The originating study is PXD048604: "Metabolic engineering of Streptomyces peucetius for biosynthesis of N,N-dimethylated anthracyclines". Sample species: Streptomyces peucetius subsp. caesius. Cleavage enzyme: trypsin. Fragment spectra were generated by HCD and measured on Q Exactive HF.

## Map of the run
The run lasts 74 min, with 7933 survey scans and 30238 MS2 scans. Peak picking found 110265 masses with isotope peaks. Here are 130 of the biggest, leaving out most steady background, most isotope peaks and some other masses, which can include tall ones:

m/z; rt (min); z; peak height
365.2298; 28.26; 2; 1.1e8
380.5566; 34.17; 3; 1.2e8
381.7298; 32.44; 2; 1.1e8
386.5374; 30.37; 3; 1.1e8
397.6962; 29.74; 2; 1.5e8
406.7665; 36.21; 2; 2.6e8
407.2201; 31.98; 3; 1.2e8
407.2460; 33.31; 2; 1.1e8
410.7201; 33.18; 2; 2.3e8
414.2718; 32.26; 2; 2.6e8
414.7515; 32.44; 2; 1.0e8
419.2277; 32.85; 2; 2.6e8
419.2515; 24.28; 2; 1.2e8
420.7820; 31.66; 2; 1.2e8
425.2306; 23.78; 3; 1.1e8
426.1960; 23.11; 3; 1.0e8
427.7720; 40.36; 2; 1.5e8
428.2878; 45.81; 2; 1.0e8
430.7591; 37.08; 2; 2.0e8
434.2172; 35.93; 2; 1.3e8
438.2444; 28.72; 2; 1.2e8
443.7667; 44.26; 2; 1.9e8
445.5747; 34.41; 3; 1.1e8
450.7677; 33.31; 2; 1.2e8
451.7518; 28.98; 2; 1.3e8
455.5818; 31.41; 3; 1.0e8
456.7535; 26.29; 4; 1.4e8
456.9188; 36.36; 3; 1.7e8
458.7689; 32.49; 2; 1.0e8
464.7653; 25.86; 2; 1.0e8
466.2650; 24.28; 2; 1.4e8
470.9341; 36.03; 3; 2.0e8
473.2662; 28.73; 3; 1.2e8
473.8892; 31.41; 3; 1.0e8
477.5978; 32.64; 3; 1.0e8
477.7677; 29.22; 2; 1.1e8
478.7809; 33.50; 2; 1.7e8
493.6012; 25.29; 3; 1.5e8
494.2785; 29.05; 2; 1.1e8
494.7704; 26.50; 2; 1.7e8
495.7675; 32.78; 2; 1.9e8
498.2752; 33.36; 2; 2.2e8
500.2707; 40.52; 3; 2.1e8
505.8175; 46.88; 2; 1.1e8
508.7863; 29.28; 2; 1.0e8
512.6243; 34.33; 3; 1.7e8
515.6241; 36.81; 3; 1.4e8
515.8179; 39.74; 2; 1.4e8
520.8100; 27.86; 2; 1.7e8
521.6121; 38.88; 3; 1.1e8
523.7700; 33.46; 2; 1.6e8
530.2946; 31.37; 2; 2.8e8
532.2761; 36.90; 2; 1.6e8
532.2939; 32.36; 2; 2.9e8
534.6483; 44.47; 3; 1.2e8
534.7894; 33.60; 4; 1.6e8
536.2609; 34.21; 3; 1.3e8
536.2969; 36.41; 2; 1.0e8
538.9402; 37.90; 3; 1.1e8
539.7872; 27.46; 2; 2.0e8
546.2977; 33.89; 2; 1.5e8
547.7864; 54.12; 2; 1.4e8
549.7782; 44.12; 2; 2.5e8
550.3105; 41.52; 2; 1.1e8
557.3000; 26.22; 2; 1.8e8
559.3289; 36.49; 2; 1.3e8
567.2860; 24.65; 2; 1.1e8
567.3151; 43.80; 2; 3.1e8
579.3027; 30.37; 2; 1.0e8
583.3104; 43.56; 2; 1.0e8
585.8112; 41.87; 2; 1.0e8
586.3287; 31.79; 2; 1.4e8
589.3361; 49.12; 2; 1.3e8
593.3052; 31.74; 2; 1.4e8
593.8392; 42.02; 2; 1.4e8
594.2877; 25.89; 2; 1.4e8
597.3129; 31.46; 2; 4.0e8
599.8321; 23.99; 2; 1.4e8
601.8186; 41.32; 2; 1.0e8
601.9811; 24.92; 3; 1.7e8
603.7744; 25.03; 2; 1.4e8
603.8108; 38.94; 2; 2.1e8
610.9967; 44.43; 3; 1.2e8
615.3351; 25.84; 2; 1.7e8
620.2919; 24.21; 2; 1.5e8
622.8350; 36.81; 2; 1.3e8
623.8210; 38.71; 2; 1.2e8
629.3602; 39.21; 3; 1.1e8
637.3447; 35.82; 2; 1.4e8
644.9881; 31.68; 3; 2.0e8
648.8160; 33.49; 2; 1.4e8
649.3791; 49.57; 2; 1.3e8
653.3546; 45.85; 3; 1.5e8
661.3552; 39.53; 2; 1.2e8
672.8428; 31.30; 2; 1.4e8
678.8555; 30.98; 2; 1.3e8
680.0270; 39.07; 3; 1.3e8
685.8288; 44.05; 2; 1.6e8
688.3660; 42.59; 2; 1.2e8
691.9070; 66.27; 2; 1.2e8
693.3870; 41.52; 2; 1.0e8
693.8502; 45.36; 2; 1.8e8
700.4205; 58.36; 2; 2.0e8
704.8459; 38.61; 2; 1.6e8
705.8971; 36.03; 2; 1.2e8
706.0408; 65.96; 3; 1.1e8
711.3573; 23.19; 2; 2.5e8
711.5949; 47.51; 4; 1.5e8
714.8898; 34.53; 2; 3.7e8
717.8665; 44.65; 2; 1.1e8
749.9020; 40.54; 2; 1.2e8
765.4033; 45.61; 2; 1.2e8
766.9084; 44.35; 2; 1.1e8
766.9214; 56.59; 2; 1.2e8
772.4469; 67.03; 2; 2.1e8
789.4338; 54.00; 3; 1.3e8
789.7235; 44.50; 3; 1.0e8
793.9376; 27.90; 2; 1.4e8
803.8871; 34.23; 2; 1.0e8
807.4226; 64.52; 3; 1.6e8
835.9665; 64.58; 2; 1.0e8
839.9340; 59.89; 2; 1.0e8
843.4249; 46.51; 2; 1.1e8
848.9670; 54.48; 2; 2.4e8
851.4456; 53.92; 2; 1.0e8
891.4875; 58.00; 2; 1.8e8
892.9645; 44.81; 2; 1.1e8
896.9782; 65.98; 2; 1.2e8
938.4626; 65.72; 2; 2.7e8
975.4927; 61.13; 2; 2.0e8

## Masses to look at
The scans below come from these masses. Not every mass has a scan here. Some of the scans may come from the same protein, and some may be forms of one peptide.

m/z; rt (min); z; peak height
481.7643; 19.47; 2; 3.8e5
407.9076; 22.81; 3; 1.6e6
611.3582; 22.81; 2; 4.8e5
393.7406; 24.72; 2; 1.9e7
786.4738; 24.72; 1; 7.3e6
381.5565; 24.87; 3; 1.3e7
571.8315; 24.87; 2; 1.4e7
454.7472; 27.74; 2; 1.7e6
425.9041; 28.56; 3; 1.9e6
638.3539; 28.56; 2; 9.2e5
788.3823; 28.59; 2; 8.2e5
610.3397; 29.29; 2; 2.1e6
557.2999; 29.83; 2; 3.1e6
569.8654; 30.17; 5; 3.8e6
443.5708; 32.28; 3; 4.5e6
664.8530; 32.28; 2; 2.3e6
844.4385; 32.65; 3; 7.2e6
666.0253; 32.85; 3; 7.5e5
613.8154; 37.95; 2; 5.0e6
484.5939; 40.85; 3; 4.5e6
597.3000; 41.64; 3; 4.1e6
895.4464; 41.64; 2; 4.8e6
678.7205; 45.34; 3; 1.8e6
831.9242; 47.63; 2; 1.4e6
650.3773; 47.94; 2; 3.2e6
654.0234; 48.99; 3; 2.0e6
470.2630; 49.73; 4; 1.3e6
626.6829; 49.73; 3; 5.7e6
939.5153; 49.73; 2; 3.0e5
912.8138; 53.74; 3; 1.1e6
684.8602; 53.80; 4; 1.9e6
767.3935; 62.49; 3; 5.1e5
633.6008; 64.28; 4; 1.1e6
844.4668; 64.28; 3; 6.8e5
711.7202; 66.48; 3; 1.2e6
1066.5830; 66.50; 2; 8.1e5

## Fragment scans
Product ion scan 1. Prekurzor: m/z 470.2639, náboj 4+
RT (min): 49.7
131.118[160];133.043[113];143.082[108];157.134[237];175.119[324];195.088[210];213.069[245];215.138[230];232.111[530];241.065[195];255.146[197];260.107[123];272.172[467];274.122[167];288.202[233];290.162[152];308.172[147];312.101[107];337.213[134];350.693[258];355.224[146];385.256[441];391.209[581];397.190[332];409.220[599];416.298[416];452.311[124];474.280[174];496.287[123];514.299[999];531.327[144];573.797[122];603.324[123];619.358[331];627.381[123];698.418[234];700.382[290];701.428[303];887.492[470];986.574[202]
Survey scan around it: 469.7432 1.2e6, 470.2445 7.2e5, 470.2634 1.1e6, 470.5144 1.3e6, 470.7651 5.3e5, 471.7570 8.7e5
Suggested sequence: HGLTPILC[Carbamidomethyl]VGEGLDIRK
Conf.: firm, 99%
Peaks accounted for: 133.043 is immonium C(cam), 195.088 is b2+, 215.138 is LT internal, 232.111 is C[Carbamidomethyl]V-CO internal, 260.107 is C[Carbamidomethyl]V internal, 274.122 is LC[Carbamidomethyl] internal, 290.162 is b3-H2O+, 308.172 is b3+, 391.209 is b4-H2O+, 409.220 is b4+, 416.298 is y3+, 514.299 is y4-NH3+, 531.327 is y4+, 573.797 is y10++, 619.358 is b6+, 627.381 is y5-NH3+, 701.428 is y6+, 887.492 is y8+, 986.574 is y9+

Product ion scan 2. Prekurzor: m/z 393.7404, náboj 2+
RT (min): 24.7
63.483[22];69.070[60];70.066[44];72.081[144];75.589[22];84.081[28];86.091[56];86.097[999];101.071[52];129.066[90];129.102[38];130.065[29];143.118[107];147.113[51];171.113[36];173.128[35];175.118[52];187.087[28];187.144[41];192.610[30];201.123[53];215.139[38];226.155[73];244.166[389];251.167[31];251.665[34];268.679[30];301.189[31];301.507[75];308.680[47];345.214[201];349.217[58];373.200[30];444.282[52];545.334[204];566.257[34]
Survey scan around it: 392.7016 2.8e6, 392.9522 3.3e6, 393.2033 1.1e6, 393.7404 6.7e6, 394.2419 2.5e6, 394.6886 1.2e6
Suggested sequence: AGITVTPK
Conf.: firm, 99%
Peaks accounted for: 70.066 is immonium P, 72.081 is immonium V, 84.081 is immonium K-NH3, 86.097 is immonium L/I, 101.071 is a2+, 129.066 is b2+, 129.102 is y1-H2O+, 143.118 is GI-CO internal, 147.113 is y1+, 171.113 is GI internal, 173.128 is TV-CO internal, 187.144 is IT-CO internal, 201.123 is TV internal, 215.139 is IT internal, 226.155 is y2-H2O+, 244.166 is y2+, 345.214 is y3+, 349.217 is y7-H2O++, 444.282 is y4+, 545.334 is y5+

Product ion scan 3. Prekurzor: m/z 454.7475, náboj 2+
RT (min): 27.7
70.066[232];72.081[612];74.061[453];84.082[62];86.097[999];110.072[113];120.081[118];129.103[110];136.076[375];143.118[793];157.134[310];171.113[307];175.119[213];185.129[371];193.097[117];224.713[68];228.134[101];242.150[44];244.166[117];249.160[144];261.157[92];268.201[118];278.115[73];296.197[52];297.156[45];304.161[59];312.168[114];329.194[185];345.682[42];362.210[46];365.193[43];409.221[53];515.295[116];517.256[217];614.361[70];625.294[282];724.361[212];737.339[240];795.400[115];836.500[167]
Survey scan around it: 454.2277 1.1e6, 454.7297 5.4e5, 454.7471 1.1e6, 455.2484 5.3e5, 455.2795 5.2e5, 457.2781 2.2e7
Suggested sequence: IAVSEYAR
Conf.: firm, 99%
Peaks accounted for: 72.081 is immonium V, 86.097 is immonium L/I, 136.076 is immonium Y, 157.134 is a2+, 175.119 is y1+, 185.129 is b2+, 409.221 is y3+, 625.294 is y5+, 724.361 is y6+, 795.400 is y7+
Apparently also in the isolation window: AVGYGMPGR, charge 2, m/z 454.23; its peaks: 171.113 is b2+, 228.134 is b3+, 329.194 is y3+, 517.256 is y5+, 737.339 is y7+

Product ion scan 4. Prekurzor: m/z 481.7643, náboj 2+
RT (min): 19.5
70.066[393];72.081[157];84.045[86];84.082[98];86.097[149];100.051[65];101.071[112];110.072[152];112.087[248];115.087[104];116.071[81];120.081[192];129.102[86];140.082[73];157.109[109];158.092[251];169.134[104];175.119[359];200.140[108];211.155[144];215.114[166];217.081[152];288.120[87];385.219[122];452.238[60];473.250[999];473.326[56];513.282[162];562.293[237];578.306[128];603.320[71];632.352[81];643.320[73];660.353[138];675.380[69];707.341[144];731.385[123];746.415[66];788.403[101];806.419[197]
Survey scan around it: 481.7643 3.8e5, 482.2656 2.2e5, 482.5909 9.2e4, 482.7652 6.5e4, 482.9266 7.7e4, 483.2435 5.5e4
Suggested sequence: RVEQFAGR
Conf.: firm, 99%
Peaks accounted for: 72.081 is immonium V, 84.045 is immonium E-H2O, 101.071 is immonium Q, 112.087 is immonium R-NH3, 120.081 is immonium F, 157.109 is y1-H2O+, 158.092 is y1-NH3+, 175.119 is y1+, 215.114 is y2-NH3+, 385.219 is b3+, 473.250 is p-NH3++, 513.282 is b4+, 578.306 is y5+, 632.352 is a5+, 643.320 is b5-NH3+, 660.353 is b5+, 707.341 is y6+, 731.385 is b6+, 788.403 is b7+, 806.419 is y7+

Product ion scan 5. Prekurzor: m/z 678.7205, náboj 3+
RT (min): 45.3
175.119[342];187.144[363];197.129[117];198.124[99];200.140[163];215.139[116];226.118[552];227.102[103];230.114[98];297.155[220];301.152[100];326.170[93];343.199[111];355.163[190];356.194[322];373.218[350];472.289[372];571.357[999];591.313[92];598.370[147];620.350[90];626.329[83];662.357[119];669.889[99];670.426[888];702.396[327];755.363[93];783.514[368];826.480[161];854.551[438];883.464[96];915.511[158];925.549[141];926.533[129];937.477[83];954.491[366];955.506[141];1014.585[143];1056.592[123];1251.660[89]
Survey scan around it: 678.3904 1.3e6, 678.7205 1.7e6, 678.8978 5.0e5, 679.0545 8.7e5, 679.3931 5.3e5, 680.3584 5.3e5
Suggested sequence: AKPEQLTDAPQALVVVPTR as its M+1 isotope
Conf.: firm, 99%
Peaks accounted for: 175.119 is y1+, 187.144 is LT-CO internal, 197.129 is VP internal, 198.124 is PQ-CO internal, 200.140 is b2+, 215.139 is LT internal, 226.118 is PQ internal, 227.102 is PE internal, 297.155 is APQ internal, 343.199 is QLT internal, 355.163 is PEQ internal, 356.194 is y3-NH3+, 373.218 is y3+, 472.289 is y4+, 571.357 is y5+, 670.426 is y6+, 783.514 is y7+, 854.551 is y8+, 883.464 is b8+, 937.477 is b9-NH3+, 954.491 is b9+

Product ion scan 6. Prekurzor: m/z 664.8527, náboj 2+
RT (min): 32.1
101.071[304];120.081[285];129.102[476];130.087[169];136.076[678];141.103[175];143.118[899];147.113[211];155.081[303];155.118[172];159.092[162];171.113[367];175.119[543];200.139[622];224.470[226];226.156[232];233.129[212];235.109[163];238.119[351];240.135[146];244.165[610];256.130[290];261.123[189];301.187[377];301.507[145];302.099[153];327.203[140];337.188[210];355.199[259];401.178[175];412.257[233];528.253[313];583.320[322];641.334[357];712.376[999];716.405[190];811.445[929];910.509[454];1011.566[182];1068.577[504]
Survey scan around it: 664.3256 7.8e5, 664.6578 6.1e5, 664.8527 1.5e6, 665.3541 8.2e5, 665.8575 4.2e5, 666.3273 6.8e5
Suggested sequence: YPGTVVAITHDR
Conf.: firm, 99%
Peaks accounted for: 136.076 is immonium Y, 143.118 is VA-CO internal, 155.081 is PG internal, 171.113 is VA internal, 175.119 is y1+, 233.129 is a2+, 238.119 is PGT-H2O internal, 256.130 is PGT internal, 261.123 is b2+, 355.199 is PGTV internal, 401.178 is b4-H2O+, 528.253 is y4+, 583.320 is y11++, 641.334 is y5+, 712.376 is y6+, 811.445 is y7+, 910.509 is y8+, 1011.566 is y9+, 1068.577 is y10+

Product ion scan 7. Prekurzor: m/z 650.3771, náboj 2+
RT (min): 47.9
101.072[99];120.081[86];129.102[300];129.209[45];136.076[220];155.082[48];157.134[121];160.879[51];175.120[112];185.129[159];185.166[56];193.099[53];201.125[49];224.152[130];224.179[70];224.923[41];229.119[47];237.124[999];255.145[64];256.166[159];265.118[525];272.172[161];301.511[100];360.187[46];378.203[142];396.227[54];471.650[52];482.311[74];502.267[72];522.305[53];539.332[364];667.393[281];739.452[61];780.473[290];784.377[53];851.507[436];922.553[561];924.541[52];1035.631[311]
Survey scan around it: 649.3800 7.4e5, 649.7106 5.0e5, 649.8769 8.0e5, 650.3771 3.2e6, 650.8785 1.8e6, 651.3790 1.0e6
Suggested sequence: TYLAAIQGPLPR
Conf.: firm, 99%
Peaks accounted for: 101.072 is immonium Q, 136.076 is immonium Y, 155.082 is GP internal, 157.134 is LA-CO internal, 175.120 is y1+, 185.129 is LA internal, 237.124 is a2+, 255.145 is y2-NH3+, 256.166 is LAA internal, 265.118 is b2+, 272.172 is y2+, 360.187 is b3-H2O+, 378.203 is b3+, 396.227 is IQGP internal, 482.311 is y4+, 502.267 is b5-H2O+, 522.305 is y5-NH3+, 539.332 is y5+, 667.393 is y6+, 780.473 is y7+, 851.507 is y8+, 922.553 is y9+, 1035.631 is y10+

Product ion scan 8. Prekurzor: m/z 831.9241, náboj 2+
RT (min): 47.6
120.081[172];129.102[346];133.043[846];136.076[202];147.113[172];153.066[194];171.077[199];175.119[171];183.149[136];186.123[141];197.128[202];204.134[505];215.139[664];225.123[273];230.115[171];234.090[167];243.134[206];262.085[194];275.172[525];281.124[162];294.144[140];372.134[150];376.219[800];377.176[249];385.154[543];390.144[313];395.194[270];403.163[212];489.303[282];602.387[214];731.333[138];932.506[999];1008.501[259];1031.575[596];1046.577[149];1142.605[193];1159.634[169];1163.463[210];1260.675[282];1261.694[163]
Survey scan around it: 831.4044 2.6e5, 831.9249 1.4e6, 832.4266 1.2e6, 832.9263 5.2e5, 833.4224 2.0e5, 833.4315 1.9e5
Suggested sequence: ELC[Carbamidomethyl]TQVTNDLLTAGK
Conf.: firm, 99%
Peaks accounted for: 129.102 is y1-H2O+, 133.043 is immonium C(cam), 147.113 is y1+, 186.123 is y2-H2O+, 204.134 is y2+, 215.139 is a2+, 225.123 is b2-H2O+, 230.115 is TQ internal, 234.090 is C[Carbamidomethyl]T-CO internal, 243.134 is b2+, 262.085 is C[Carbamidomethyl]T internal, 275.172 is y3+, 372.134 is C[Carbamidomethyl]TQ-H2O internal, 376.219 is y4+, 385.154 is b3-H2O+, 390.144 is C[Carbamidomethyl]TQ internal, 403.163 is b3+, 489.303 is y5+, 602.387 is y6+, 731.333 is b6+, 932.506 is y9+, 1031.575 is y10+, 1142.605 is y11-NH3+, 1159.634 is y11+, 1260.675 is y12+

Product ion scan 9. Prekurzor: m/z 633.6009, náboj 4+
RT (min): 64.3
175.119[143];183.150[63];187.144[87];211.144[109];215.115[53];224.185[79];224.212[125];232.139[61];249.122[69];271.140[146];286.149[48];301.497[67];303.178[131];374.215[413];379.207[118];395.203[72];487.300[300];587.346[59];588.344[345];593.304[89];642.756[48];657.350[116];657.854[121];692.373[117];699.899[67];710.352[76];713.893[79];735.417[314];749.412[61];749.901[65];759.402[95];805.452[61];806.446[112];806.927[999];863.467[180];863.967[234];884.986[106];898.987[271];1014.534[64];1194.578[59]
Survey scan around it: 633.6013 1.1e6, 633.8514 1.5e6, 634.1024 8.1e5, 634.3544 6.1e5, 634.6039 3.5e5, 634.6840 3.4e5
Suggested sequence: LRDFVAARPETGLADLAFTLAAGR
Conf.: firm, 99%
Peaks accounted for: 175.119 is y1+, 215.115 is y2-NH3+, 232.139 is y2+, 249.122 is FT internal, 286.149 is y3-NH3+, 303.178 is y3+, 374.215 is y4+, 487.300 is y5+, 588.344 is y6+, 657.350 is b12++, 657.854 is b12++ isotope, 713.893 is b13++, 735.417 is y7+, 749.412 is b14++, 806.446 is y8+, 806.927 is b15++, 863.467 is b16++, 863.967 is b16++ isotope, 898.987 is b17++, 1014.534 is b19-NH3++

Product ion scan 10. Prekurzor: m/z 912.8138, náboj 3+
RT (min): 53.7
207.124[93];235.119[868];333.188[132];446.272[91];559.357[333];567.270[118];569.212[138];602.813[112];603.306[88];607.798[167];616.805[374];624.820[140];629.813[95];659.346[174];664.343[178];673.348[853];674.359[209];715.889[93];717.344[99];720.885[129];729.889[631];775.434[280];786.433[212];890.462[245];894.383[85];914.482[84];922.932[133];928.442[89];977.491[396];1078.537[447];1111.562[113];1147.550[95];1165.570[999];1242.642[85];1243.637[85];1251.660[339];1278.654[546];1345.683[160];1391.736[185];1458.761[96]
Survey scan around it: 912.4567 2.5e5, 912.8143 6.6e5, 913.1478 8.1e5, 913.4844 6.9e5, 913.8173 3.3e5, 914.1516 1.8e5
Suggested sequence: PHSSEGRPTPSVLLLSTSDTDLLSAR
Conf.: firm, 99%
Peaks accounted for: 207.124 is a2+, 235.119 is b2+, 333.188 is y3+, 446.272 is y4+, 559.357 is y5+, 567.270 is b11++, 607.798 is b12-H2O++, 616.805 is b12++, 664.343 is b13-H2O++, 673.348 is b13++, 720.885 is b14-H2O++, 729.889 is b14++, 775.434 is y7+, 786.433 is b15++, 890.462 is y8+, 977.491 is y9+, 1078.537 is y10+, 1147.550 is y11-H2O+, 1165.570 is y11+, 1242.642 is y24-H2O++, 1251.660 is y24++, 1278.654 is y12+, 1345.683 is b13+, 1391.736 is y13+, 1458.761 is b14+

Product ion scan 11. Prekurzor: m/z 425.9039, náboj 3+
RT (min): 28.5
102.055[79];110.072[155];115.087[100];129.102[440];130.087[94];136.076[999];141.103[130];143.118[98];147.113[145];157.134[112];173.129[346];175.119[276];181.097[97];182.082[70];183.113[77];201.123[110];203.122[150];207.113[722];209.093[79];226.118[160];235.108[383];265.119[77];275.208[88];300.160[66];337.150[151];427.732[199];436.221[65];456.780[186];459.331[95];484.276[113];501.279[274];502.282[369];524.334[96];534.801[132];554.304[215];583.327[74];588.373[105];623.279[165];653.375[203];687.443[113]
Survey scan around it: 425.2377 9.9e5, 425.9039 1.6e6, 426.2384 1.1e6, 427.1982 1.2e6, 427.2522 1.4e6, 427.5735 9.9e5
Suggested sequence: AYEPQVEALKK
Conf.: firm, 99%
Peaks accounted for: 102.055 is immonium E, 129.102 is y1-H2O+, 130.087 is y1-NH3+, 136.076 is immonium Y, 147.113 is y1+, 207.113 is a2+, 235.108 is b2+, 275.208 is y2+, 456.780 is y8++, 459.331 is y4+, 588.373 is y5+, 687.443 is y6+

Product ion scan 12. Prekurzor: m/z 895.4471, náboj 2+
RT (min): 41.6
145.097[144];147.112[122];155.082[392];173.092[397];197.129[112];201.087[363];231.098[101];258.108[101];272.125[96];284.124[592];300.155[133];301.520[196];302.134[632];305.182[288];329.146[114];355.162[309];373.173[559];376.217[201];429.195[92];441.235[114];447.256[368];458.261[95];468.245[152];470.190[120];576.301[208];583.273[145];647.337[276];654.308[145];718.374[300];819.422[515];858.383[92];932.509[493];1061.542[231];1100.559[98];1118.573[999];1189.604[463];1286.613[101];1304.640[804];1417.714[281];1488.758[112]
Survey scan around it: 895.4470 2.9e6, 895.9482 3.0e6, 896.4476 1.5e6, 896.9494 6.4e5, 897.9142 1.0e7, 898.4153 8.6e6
Suggested sequence: ATEALDAGELTAAEAASAK
Conf.: firm, 99%
Peaks accounted for: 145.097 is a2+, 147.112 is y1+, 155.082 is b2-H2O+, 173.092 is b2+, 201.087 is EA internal, 231.098 is TE internal, 258.108 is AGE internal, 272.125 is AAE internal, 284.124 is b3-H2O+, 300.155 is ALD internal, 302.134 is b3+, 305.182 is y3+, 355.162 is b4-H2O+, 373.173 is b4+, 376.217 is y4+, 447.256 is y5+, 468.245 is b5-H2O+, 576.301 is y6+, 583.273 is b6-H2O+, 647.337 is y7+, 654.308 is b7-H2O+, 718.374 is y8+, 819.422 is y9+, 858.383 is b9+, 932.509 is y10+, 1061.542 is y11+, 1100.559 is y12-H2O+, 1118.573 is y12+, 1189.604 is y13+, 1286.613 is y14-H2O+, 1304.640 is y14+, 1417.714 is y15+, 1488.758 is y16+

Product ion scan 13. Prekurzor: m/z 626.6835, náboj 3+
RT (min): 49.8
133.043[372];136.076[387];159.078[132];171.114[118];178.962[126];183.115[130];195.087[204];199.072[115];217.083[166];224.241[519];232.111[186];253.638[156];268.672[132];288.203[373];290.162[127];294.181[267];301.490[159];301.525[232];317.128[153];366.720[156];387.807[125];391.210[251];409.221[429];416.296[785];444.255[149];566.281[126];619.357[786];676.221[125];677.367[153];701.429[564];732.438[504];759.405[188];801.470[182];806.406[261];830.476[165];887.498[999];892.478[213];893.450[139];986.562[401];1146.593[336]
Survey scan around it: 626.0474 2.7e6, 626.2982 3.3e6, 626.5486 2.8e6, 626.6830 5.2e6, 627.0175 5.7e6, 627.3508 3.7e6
The same neutral mass as scan 1, in a different charge state and at about the same time. Shared peaks include that scan's b2+, b4+, b6+, y3+, y6+, y8+ and y9+.
Suggested sequence: HGLTPILC[Carbamidomethyl]VGEGLDIRK
Conf.: firm, 99%
Peaks accounted for: 133.043 is immonium C(cam), 171.114 is GL internal, 195.087 is b2+, 253.638 is b5++, 290.162 is b3-H2O+, 317.128 is C[Carbamidomethyl]VG internal, 366.720 is b7++, 391.210 is b4-H2O+, 409.221 is b4+, 416.296 is y3+, 444.255 is y8++, 619.357 is b6+, 701.429 is y6+, 732.438 is b7+, 830.476 is y7+, 887.498 is y8+, 892.478 is b8+, 986.562 is y9+, 1146.593 is y10+

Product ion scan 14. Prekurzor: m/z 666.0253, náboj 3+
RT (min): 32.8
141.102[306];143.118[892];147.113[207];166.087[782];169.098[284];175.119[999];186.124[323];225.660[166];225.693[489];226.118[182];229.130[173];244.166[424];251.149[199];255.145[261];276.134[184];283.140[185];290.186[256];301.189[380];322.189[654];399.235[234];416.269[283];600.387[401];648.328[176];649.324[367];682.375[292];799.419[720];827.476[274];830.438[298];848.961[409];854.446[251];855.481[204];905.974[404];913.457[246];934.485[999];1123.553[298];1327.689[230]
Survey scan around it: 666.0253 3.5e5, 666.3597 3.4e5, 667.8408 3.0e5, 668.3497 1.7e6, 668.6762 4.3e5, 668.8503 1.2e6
Suggested sequence: none found

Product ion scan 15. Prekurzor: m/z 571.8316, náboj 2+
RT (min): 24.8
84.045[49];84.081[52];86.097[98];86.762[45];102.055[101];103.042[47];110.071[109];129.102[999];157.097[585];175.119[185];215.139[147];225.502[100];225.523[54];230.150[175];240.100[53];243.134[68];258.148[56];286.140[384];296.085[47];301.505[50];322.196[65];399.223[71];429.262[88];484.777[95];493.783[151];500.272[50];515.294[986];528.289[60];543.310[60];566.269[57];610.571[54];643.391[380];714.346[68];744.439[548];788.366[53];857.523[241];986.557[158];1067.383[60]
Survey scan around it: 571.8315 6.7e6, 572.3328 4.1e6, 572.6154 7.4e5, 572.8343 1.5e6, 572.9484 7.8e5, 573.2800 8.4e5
Suggested sequence: GVELTKPVGSR
Conf.: firm, 99%
Peaks accounted for: 84.045 is immonium E-H2O, 84.081 is immonium K-NH3, 86.097 is immonium L/I, 102.055 is immonium E, 129.102 is a2+, 157.097 is b2+, 175.119 is y1+, 215.139 is LT internal, 230.150 is TK internal, 243.134 is EL internal, 258.148 is y5++, 286.140 is b3+, 322.196 is y6++, 399.223 is b4+, 429.262 is y8++, 484.777 is b10++, 493.783 is y9++, 500.272 is b5+, 515.294 is y5+, 543.310 is y10++, 643.391 is y6+, 744.439 is y7+, 857.523 is y8+, 986.557 is y9+

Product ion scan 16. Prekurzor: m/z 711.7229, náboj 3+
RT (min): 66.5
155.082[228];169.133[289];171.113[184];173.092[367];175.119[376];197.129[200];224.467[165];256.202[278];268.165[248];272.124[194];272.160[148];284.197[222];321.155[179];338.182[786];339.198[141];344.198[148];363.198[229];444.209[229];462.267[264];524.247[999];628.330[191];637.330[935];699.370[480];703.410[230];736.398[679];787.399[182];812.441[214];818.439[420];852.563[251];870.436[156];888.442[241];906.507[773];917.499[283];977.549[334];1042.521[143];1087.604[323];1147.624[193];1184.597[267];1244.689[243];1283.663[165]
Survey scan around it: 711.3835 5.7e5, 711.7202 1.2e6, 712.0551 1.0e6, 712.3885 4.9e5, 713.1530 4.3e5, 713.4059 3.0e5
Suggested sequence: TAVGDPVFTPGLAGLVLGEYR as its M+1 isotope
Conf.: firm, 99%
Peaks accounted for: 155.082 is b2-H2O+, 169.133 is PV-CO internal, 171.113 is AV internal, 173.092 is b2+, 175.119 is y1+, 197.129 is PV internal, 268.165 is PGL internal, 272.124 is VGD internal, 272.160 is b3+, 321.155 is y2-NH3+, 338.182 is y2+, 344.198 is PVF internal, 444.209 is b5+, 524.247 is y4+, 637.330 is y5+, 736.398 is y6+, 787.399 is b8+, 870.436 is b9-H2O+, 888.442 is b9+, 906.507 is y8+, 977.549 is y9+, 1042.521 is b11+, 1244.689 is y12+, 1283.663 is b14+

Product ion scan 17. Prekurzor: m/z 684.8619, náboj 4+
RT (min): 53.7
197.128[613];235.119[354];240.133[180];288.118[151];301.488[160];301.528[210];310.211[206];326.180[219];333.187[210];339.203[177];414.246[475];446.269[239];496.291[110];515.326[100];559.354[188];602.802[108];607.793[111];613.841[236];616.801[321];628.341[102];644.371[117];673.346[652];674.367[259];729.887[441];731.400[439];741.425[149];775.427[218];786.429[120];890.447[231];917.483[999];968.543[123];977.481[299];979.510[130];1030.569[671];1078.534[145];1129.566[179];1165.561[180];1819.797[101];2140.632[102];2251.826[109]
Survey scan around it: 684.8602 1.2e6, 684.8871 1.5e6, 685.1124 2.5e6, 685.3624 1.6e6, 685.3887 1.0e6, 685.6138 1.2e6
The same neutral mass as scan 10, in a different charge state and at about the same time. The peaks in common include scan 10's y3+, y4+, y5+, y7+, y8+, y9+, y10+ and y11+.
Suggested sequence: PHSSEGRPTPSVLLLSTSDTDLLSAR
Conf.: good, 90%
Peaks accounted for: 235.119 is b2+, 333.187 is y3+, 446.269 is y4+, 559.354 is y5+, 607.793 is b12-H2O++, 616.801 is b12++, 673.346 is b13++, 729.887 is b14++, 775.427 is y7+, 786.429 is b15++, 890.447 is y8+, 977.481 is y9+, 1078.534 is y10+, 1165.561 is y11+
Apparently also in the isolation window: AAPVLWSEQVLR, charge 2, m/z 684.89; its peaks: 240.133 is b3+, 339.203 is b4+, 515.326 is y4+, 644.371 is y5+, 731.400 is y6+, 917.483 is y7+, 1030.569 is y8+

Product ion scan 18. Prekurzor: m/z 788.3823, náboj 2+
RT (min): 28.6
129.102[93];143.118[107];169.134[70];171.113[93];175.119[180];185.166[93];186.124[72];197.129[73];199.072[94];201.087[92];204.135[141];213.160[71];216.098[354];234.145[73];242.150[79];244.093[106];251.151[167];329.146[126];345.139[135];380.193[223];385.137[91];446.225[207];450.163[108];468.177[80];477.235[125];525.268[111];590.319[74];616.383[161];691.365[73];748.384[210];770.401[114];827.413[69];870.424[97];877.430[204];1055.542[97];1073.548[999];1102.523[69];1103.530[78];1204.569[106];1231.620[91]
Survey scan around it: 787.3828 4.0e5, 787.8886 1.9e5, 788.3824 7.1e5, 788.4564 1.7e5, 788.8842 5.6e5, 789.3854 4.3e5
Suggested sequence: TNEGTPVEGTLSADGK
Conf.: firm, 99%
Peaks accounted for: 129.102 is y1-H2O+, 169.134 is PV-CO internal, 186.124 is y2-H2O+, 197.129 is PV internal, 199.072 is b2-NH3+, 204.135 is y2+, 216.098 is b2+, 244.093 is NE internal, 345.139 is b3+, 385.137 is b4-NH3+, 477.235 is y5+, 590.319 is y6+, 691.365 is y7+, 748.384 is y8+, 877.430 is y9+, 1055.542 is y11-H2O+, 1073.548 is y11+, 1231.620 is y13+

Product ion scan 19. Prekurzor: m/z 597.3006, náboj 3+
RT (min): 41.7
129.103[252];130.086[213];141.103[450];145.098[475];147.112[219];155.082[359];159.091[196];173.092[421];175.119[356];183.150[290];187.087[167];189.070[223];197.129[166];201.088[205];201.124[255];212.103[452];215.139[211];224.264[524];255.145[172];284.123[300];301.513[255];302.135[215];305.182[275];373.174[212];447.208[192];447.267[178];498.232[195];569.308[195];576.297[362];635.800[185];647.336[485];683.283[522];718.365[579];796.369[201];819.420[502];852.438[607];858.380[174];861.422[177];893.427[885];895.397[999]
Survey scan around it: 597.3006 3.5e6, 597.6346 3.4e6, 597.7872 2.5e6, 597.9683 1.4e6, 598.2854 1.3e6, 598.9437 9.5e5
Same neutral mass as scan 12, in a different charge state and at about the same time. Shared peaks include scan 12's b4+, b9+, y1+, y3+, y6+, y7+, y8+ and y9+.
Suggested sequence: ATEALDAGELTAAEAASAK
Conf.: firm, 99%
Peaks accounted for: 129.103 is y1-H2O+, 130.086 is y1-NH3+, 145.098 is a2+, 147.112 is y1+, 155.082 is b2-H2O+, 173.092 is b2+, 201.124 is y2-NH3+, 284.123 is b3-H2O+, 302.135 is b3+, 305.182 is y3+, 373.174 is b4+, 576.297 is y6+, 647.336 is y7+, 718.365 is y8+, 819.420 is y9+, 858.380 is b9+

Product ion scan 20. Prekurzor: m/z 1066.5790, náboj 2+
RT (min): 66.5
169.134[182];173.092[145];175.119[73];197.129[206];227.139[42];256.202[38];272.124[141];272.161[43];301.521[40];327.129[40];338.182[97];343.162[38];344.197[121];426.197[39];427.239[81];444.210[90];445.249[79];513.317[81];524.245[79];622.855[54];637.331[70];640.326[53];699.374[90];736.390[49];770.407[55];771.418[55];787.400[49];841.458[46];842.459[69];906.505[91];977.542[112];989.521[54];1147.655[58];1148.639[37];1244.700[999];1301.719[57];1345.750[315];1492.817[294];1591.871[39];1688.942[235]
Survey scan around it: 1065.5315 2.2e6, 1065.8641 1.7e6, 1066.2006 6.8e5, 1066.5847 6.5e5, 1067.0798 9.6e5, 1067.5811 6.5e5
Suggested sequence: TAVGDPVFTPGLAGLVLGEYR
Conf.: firm, 99%
Peaks accounted for: 169.134 is PV-CO internal, 173.092 is b2+, 175.119 is y1+, 197.129 is PV internal, 272.124 is VGD internal, 272.161 is b3+, 338.182 is y2+, 343.162 is AVGD internal, 344.197 is PVF internal, 426.197 is b5-H2O+, 444.210 is b5+, 524.245 is y4+, 622.855 is y12++, 637.331 is y5+, 640.326 is b7+, 787.400 is b8+, 906.505 is y8+, 977.542 is y9+, 1147.655 is y11+, 1244.700 is y12+, 1345.750 is y13+, 1492.817 is y14+, 1688.942 is y16+

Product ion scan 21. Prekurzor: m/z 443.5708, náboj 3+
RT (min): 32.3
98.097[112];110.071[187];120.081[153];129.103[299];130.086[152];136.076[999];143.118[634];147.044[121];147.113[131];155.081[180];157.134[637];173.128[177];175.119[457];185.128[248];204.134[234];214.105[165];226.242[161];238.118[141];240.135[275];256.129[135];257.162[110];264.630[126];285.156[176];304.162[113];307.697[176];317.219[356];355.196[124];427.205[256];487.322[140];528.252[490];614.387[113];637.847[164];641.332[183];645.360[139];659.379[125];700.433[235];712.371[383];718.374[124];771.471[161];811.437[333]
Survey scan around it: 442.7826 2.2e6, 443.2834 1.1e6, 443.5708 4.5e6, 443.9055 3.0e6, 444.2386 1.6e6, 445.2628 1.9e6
Same neutral mass as scan 6, at another charge and at about the same time. Shared peaks include that scan's y1+, y4+, y5+, y6+ and y7+.
Suggested sequence: YPGTVVAITHDR
Conf.: firm, 99%
Peaks accounted for: 110.071 is immonium H, 136.076 is immonium Y, 175.119 is y1+, 214.105 is y3++, 238.118 is PGT-H2O internal, 256.129 is PGT internal, 264.630 is y4++, 355.196 is PGTV internal, 427.205 is y3+, 528.252 is y4+, 641.332 is y5+, 712.371 is y6+, 811.437 is y7+

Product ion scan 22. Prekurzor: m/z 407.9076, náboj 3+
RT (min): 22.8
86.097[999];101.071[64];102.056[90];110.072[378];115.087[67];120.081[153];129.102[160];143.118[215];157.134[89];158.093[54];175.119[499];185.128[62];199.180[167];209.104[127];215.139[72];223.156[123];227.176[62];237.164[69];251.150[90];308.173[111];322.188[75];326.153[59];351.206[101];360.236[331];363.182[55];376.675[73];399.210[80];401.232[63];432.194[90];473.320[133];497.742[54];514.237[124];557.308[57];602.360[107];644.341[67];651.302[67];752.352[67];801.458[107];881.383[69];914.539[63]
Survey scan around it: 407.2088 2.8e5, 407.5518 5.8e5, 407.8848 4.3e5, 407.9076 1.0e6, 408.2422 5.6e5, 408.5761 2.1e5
Suggested sequence: VAHIAQELGKR
Conf.: firm, 99%
Peaks accounted for: 86.097 is immonium L/I, 101.071 is immonium Q, 102.056 is immonium E, 110.072 is immonium H, 143.118 is a2+, 157.134 is IA-CO internal, 158.093 is y1-NH3+, 175.119 is y1+, 185.128 is IA internal, 209.104 is AH internal, 223.156 is HI-CO internal, 237.164 is y4++, 251.150 is HI internal, 308.173 is b3+, 322.188 is AHI internal, 351.206 is y9+++, 360.236 is y3+, 401.232 is y7++, 473.320 is y4+, 602.360 is y5+, 801.458 is y7+, 914.539 is y8+

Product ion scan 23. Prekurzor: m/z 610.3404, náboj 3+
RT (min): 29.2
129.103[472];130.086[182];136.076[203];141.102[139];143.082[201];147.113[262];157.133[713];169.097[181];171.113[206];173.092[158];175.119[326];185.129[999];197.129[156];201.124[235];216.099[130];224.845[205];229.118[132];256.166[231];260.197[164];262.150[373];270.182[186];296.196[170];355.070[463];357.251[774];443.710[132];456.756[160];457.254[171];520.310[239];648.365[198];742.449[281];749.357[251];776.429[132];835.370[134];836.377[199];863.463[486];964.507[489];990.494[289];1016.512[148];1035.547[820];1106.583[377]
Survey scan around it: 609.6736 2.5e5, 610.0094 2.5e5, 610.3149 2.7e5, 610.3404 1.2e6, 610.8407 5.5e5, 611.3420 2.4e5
Suggested sequence: unassigned

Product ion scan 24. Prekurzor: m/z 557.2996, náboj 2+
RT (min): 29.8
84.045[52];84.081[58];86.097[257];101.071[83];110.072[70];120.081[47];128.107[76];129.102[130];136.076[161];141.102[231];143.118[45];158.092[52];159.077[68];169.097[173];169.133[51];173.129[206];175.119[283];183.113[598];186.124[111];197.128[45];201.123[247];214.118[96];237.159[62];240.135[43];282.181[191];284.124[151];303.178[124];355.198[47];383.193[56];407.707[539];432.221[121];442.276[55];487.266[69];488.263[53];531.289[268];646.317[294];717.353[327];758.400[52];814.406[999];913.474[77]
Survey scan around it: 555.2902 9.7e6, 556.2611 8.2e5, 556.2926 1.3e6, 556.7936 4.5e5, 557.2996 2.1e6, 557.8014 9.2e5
Suggested sequence: VTVPADVEAGR
Conf.: firm, 99%
Peaks accounted for: 84.045 is immonium E-H2O, 141.102 is PA-CO internal, 158.092 is y1-NH3+, 169.097 is PA internal, 169.133 is VP-CO internal, 173.129 is a2+, 175.119 is y1+, 183.113 is b2-H2O+, 197.128 is VP internal, 201.123 is b2+, 282.181 is b3-H2O+, 284.124 is PAD internal, 303.178 is y3+, 383.193 is VPAD internal, 407.707 is y8++, 432.221 is y4+, 531.289 is y5+, 646.317 is y6+, 717.353 is y7+, 814.406 is y8+, 913.474 is y9+

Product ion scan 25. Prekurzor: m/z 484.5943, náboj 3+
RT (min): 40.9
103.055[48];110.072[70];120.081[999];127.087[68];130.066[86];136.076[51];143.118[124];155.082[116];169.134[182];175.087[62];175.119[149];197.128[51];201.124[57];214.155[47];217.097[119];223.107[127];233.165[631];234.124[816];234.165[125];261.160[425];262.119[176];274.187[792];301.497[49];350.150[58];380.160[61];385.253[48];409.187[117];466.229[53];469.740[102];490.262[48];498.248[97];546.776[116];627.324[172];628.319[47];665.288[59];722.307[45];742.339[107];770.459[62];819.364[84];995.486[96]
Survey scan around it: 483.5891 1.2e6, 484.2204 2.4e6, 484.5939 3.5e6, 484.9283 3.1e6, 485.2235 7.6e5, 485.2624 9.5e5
Suggested sequence: FLVPGPVDHTDVR
Conf.: firm, 99%
Peaks accounted for: 110.072 is immonium H, 120.081 is immonium F, 127.087 is PG-CO internal, 155.082 is PG internal, 169.134 is VP-CO internal, 175.119 is y1+, 197.128 is VP internal, 233.165 is a2+, 261.160 is b2+, 274.187 is y2+, 466.229 is PGPVD internal, 469.740 is y8++, 490.262 is y4+, 498.248 is y9++, 546.776 is y10++, 627.324 is y5+, 665.288 is PVDHTD internal, 995.486 is y9+

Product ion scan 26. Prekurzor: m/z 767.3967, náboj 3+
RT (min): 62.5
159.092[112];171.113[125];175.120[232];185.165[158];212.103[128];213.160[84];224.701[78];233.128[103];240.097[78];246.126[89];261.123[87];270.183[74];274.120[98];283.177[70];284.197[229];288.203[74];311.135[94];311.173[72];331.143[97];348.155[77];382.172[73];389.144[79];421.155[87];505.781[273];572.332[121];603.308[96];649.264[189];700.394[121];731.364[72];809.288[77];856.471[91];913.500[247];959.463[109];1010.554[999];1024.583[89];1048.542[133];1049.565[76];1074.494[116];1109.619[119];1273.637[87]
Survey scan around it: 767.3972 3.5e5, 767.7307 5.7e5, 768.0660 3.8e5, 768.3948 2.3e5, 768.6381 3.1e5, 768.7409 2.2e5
Suggested sequence: IGIVC[Carbamidomethyl]PYSWDVPGGVQFHIR
Conf.: firm, 99%
Peaks accounted for: 159.092 is immonium W, 171.113 is b2+, 175.120 is y1+, 185.165 is IV-CO internal, 212.103 is PGG internal, 213.160 is IV internal, 233.128 is PY-CO internal, 246.126 is SW-CO internal, 261.123 is PY internal, 270.183 is GIV internal, 274.120 is SW internal, 284.197 is b3+, 288.203 is y2+, 311.173 is VPGG internal, 348.155 is PYS internal, 389.144 is SWD internal, 421.155 is C[Carbamidomethyl]PY internal, 505.781 is y9++, 572.332 is y4+, 649.264 is PYSWD internal, 700.394 is y5+, 856.471 is y7+, 913.500 is y8+, 959.463 is y16++, 1010.554 is y9+, 1109.619 is y10+

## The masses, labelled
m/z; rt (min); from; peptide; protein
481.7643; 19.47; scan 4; RVEQFAGR; -
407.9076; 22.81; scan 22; VAHIAQELGKR; -
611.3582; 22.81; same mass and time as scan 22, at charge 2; VAHIAQELGKR; -
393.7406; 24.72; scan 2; AGITVTPK; -
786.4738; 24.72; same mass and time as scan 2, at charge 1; AGITVTPK; -
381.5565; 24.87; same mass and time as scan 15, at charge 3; GVELTKPVGSR; -
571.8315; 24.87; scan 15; GVELTKPVGSR; -
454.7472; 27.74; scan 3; IAVSEYAR; Glycosyltransferase family 4 protein (A0ABY6I298)
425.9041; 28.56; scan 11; AYEPQVEALKK; RNA helicase (A0ABY6IEF9)
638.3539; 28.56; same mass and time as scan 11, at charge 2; AYEPQVEALKK; RNA helicase (A0ABY6IEF9)
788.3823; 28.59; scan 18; TNEGTPVEGTLSADGK; -
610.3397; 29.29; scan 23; not assigned; -
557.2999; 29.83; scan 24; VTVPADVEAGR; RNA helicase (A0ABY6IEF9)
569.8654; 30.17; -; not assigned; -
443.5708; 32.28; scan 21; YPGTVVAITHDR; -
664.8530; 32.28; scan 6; YPGTVVAITHDR; -
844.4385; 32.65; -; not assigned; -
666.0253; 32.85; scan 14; not assigned; -
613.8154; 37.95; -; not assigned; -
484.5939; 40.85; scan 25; FLVPGPVDHTDVR; -
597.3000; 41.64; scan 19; ATEALDAGELTAAEAASAK; -
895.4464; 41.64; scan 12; ATEALDAGELTAAEAASAK; -
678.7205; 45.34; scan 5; AKPEQLTDAPQALVVVPTR as its M+1 isotope; RNA helicase (A0ABY6IEF9)
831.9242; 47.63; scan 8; ELC[Carbamidomethyl]TQVTNDLLTAGK; RNA helicase (A0ABY6IEF9)
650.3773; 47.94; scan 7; TYLAAIQGPLPR; Pseudouridine synthase (A0ABY6I3M3)
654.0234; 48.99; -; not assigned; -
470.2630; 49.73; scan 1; HGLTPILC[Carbamidomethyl]VGEGLDIRK; -
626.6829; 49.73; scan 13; HGLTPILC[Carbamidomethyl]VGEGLDIRK; -
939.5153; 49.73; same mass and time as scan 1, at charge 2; HGLTPILC[Carbamidomethyl]VGEGLDIRK; -
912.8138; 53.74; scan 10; PHSSEGRPTPSVLLLSTSDTDLLSAR; -
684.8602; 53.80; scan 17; PHSSEGRPTPSVLLLSTSDTDLLSAR; -
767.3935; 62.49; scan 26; IGIVC[Carbamidomethyl]PYSWDVPGGVQFHIR; Glycosyltransferase family 4 protein (A0ABY6I298)
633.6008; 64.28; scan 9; LRDFVAARPETGLADLAFTLAAGR; -
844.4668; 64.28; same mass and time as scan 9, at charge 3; LRDFVAARPETGLADLAFTLAAGR; -
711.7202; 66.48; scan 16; TAVGDPVFTPGLAGLVLGEYR as its M+1 isotope; -
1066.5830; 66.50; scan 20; TAVGDPVFTPGLAGLVLGEYR; -

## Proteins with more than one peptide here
- Scans 3 and 26: 2 peptides of Glycosyltransferase family 4 protein (OGH68_06270, A0ABY6I298). These scans cover residues 3-22 and 145-152 of its 387 residues.
- Scans 5, 8, 11 and 24: 4 peptides of RNA helicase (OGH68_24125, A0ABY6IEF9). These scans cover residues 34-78 and 92-102 of its 642 residues.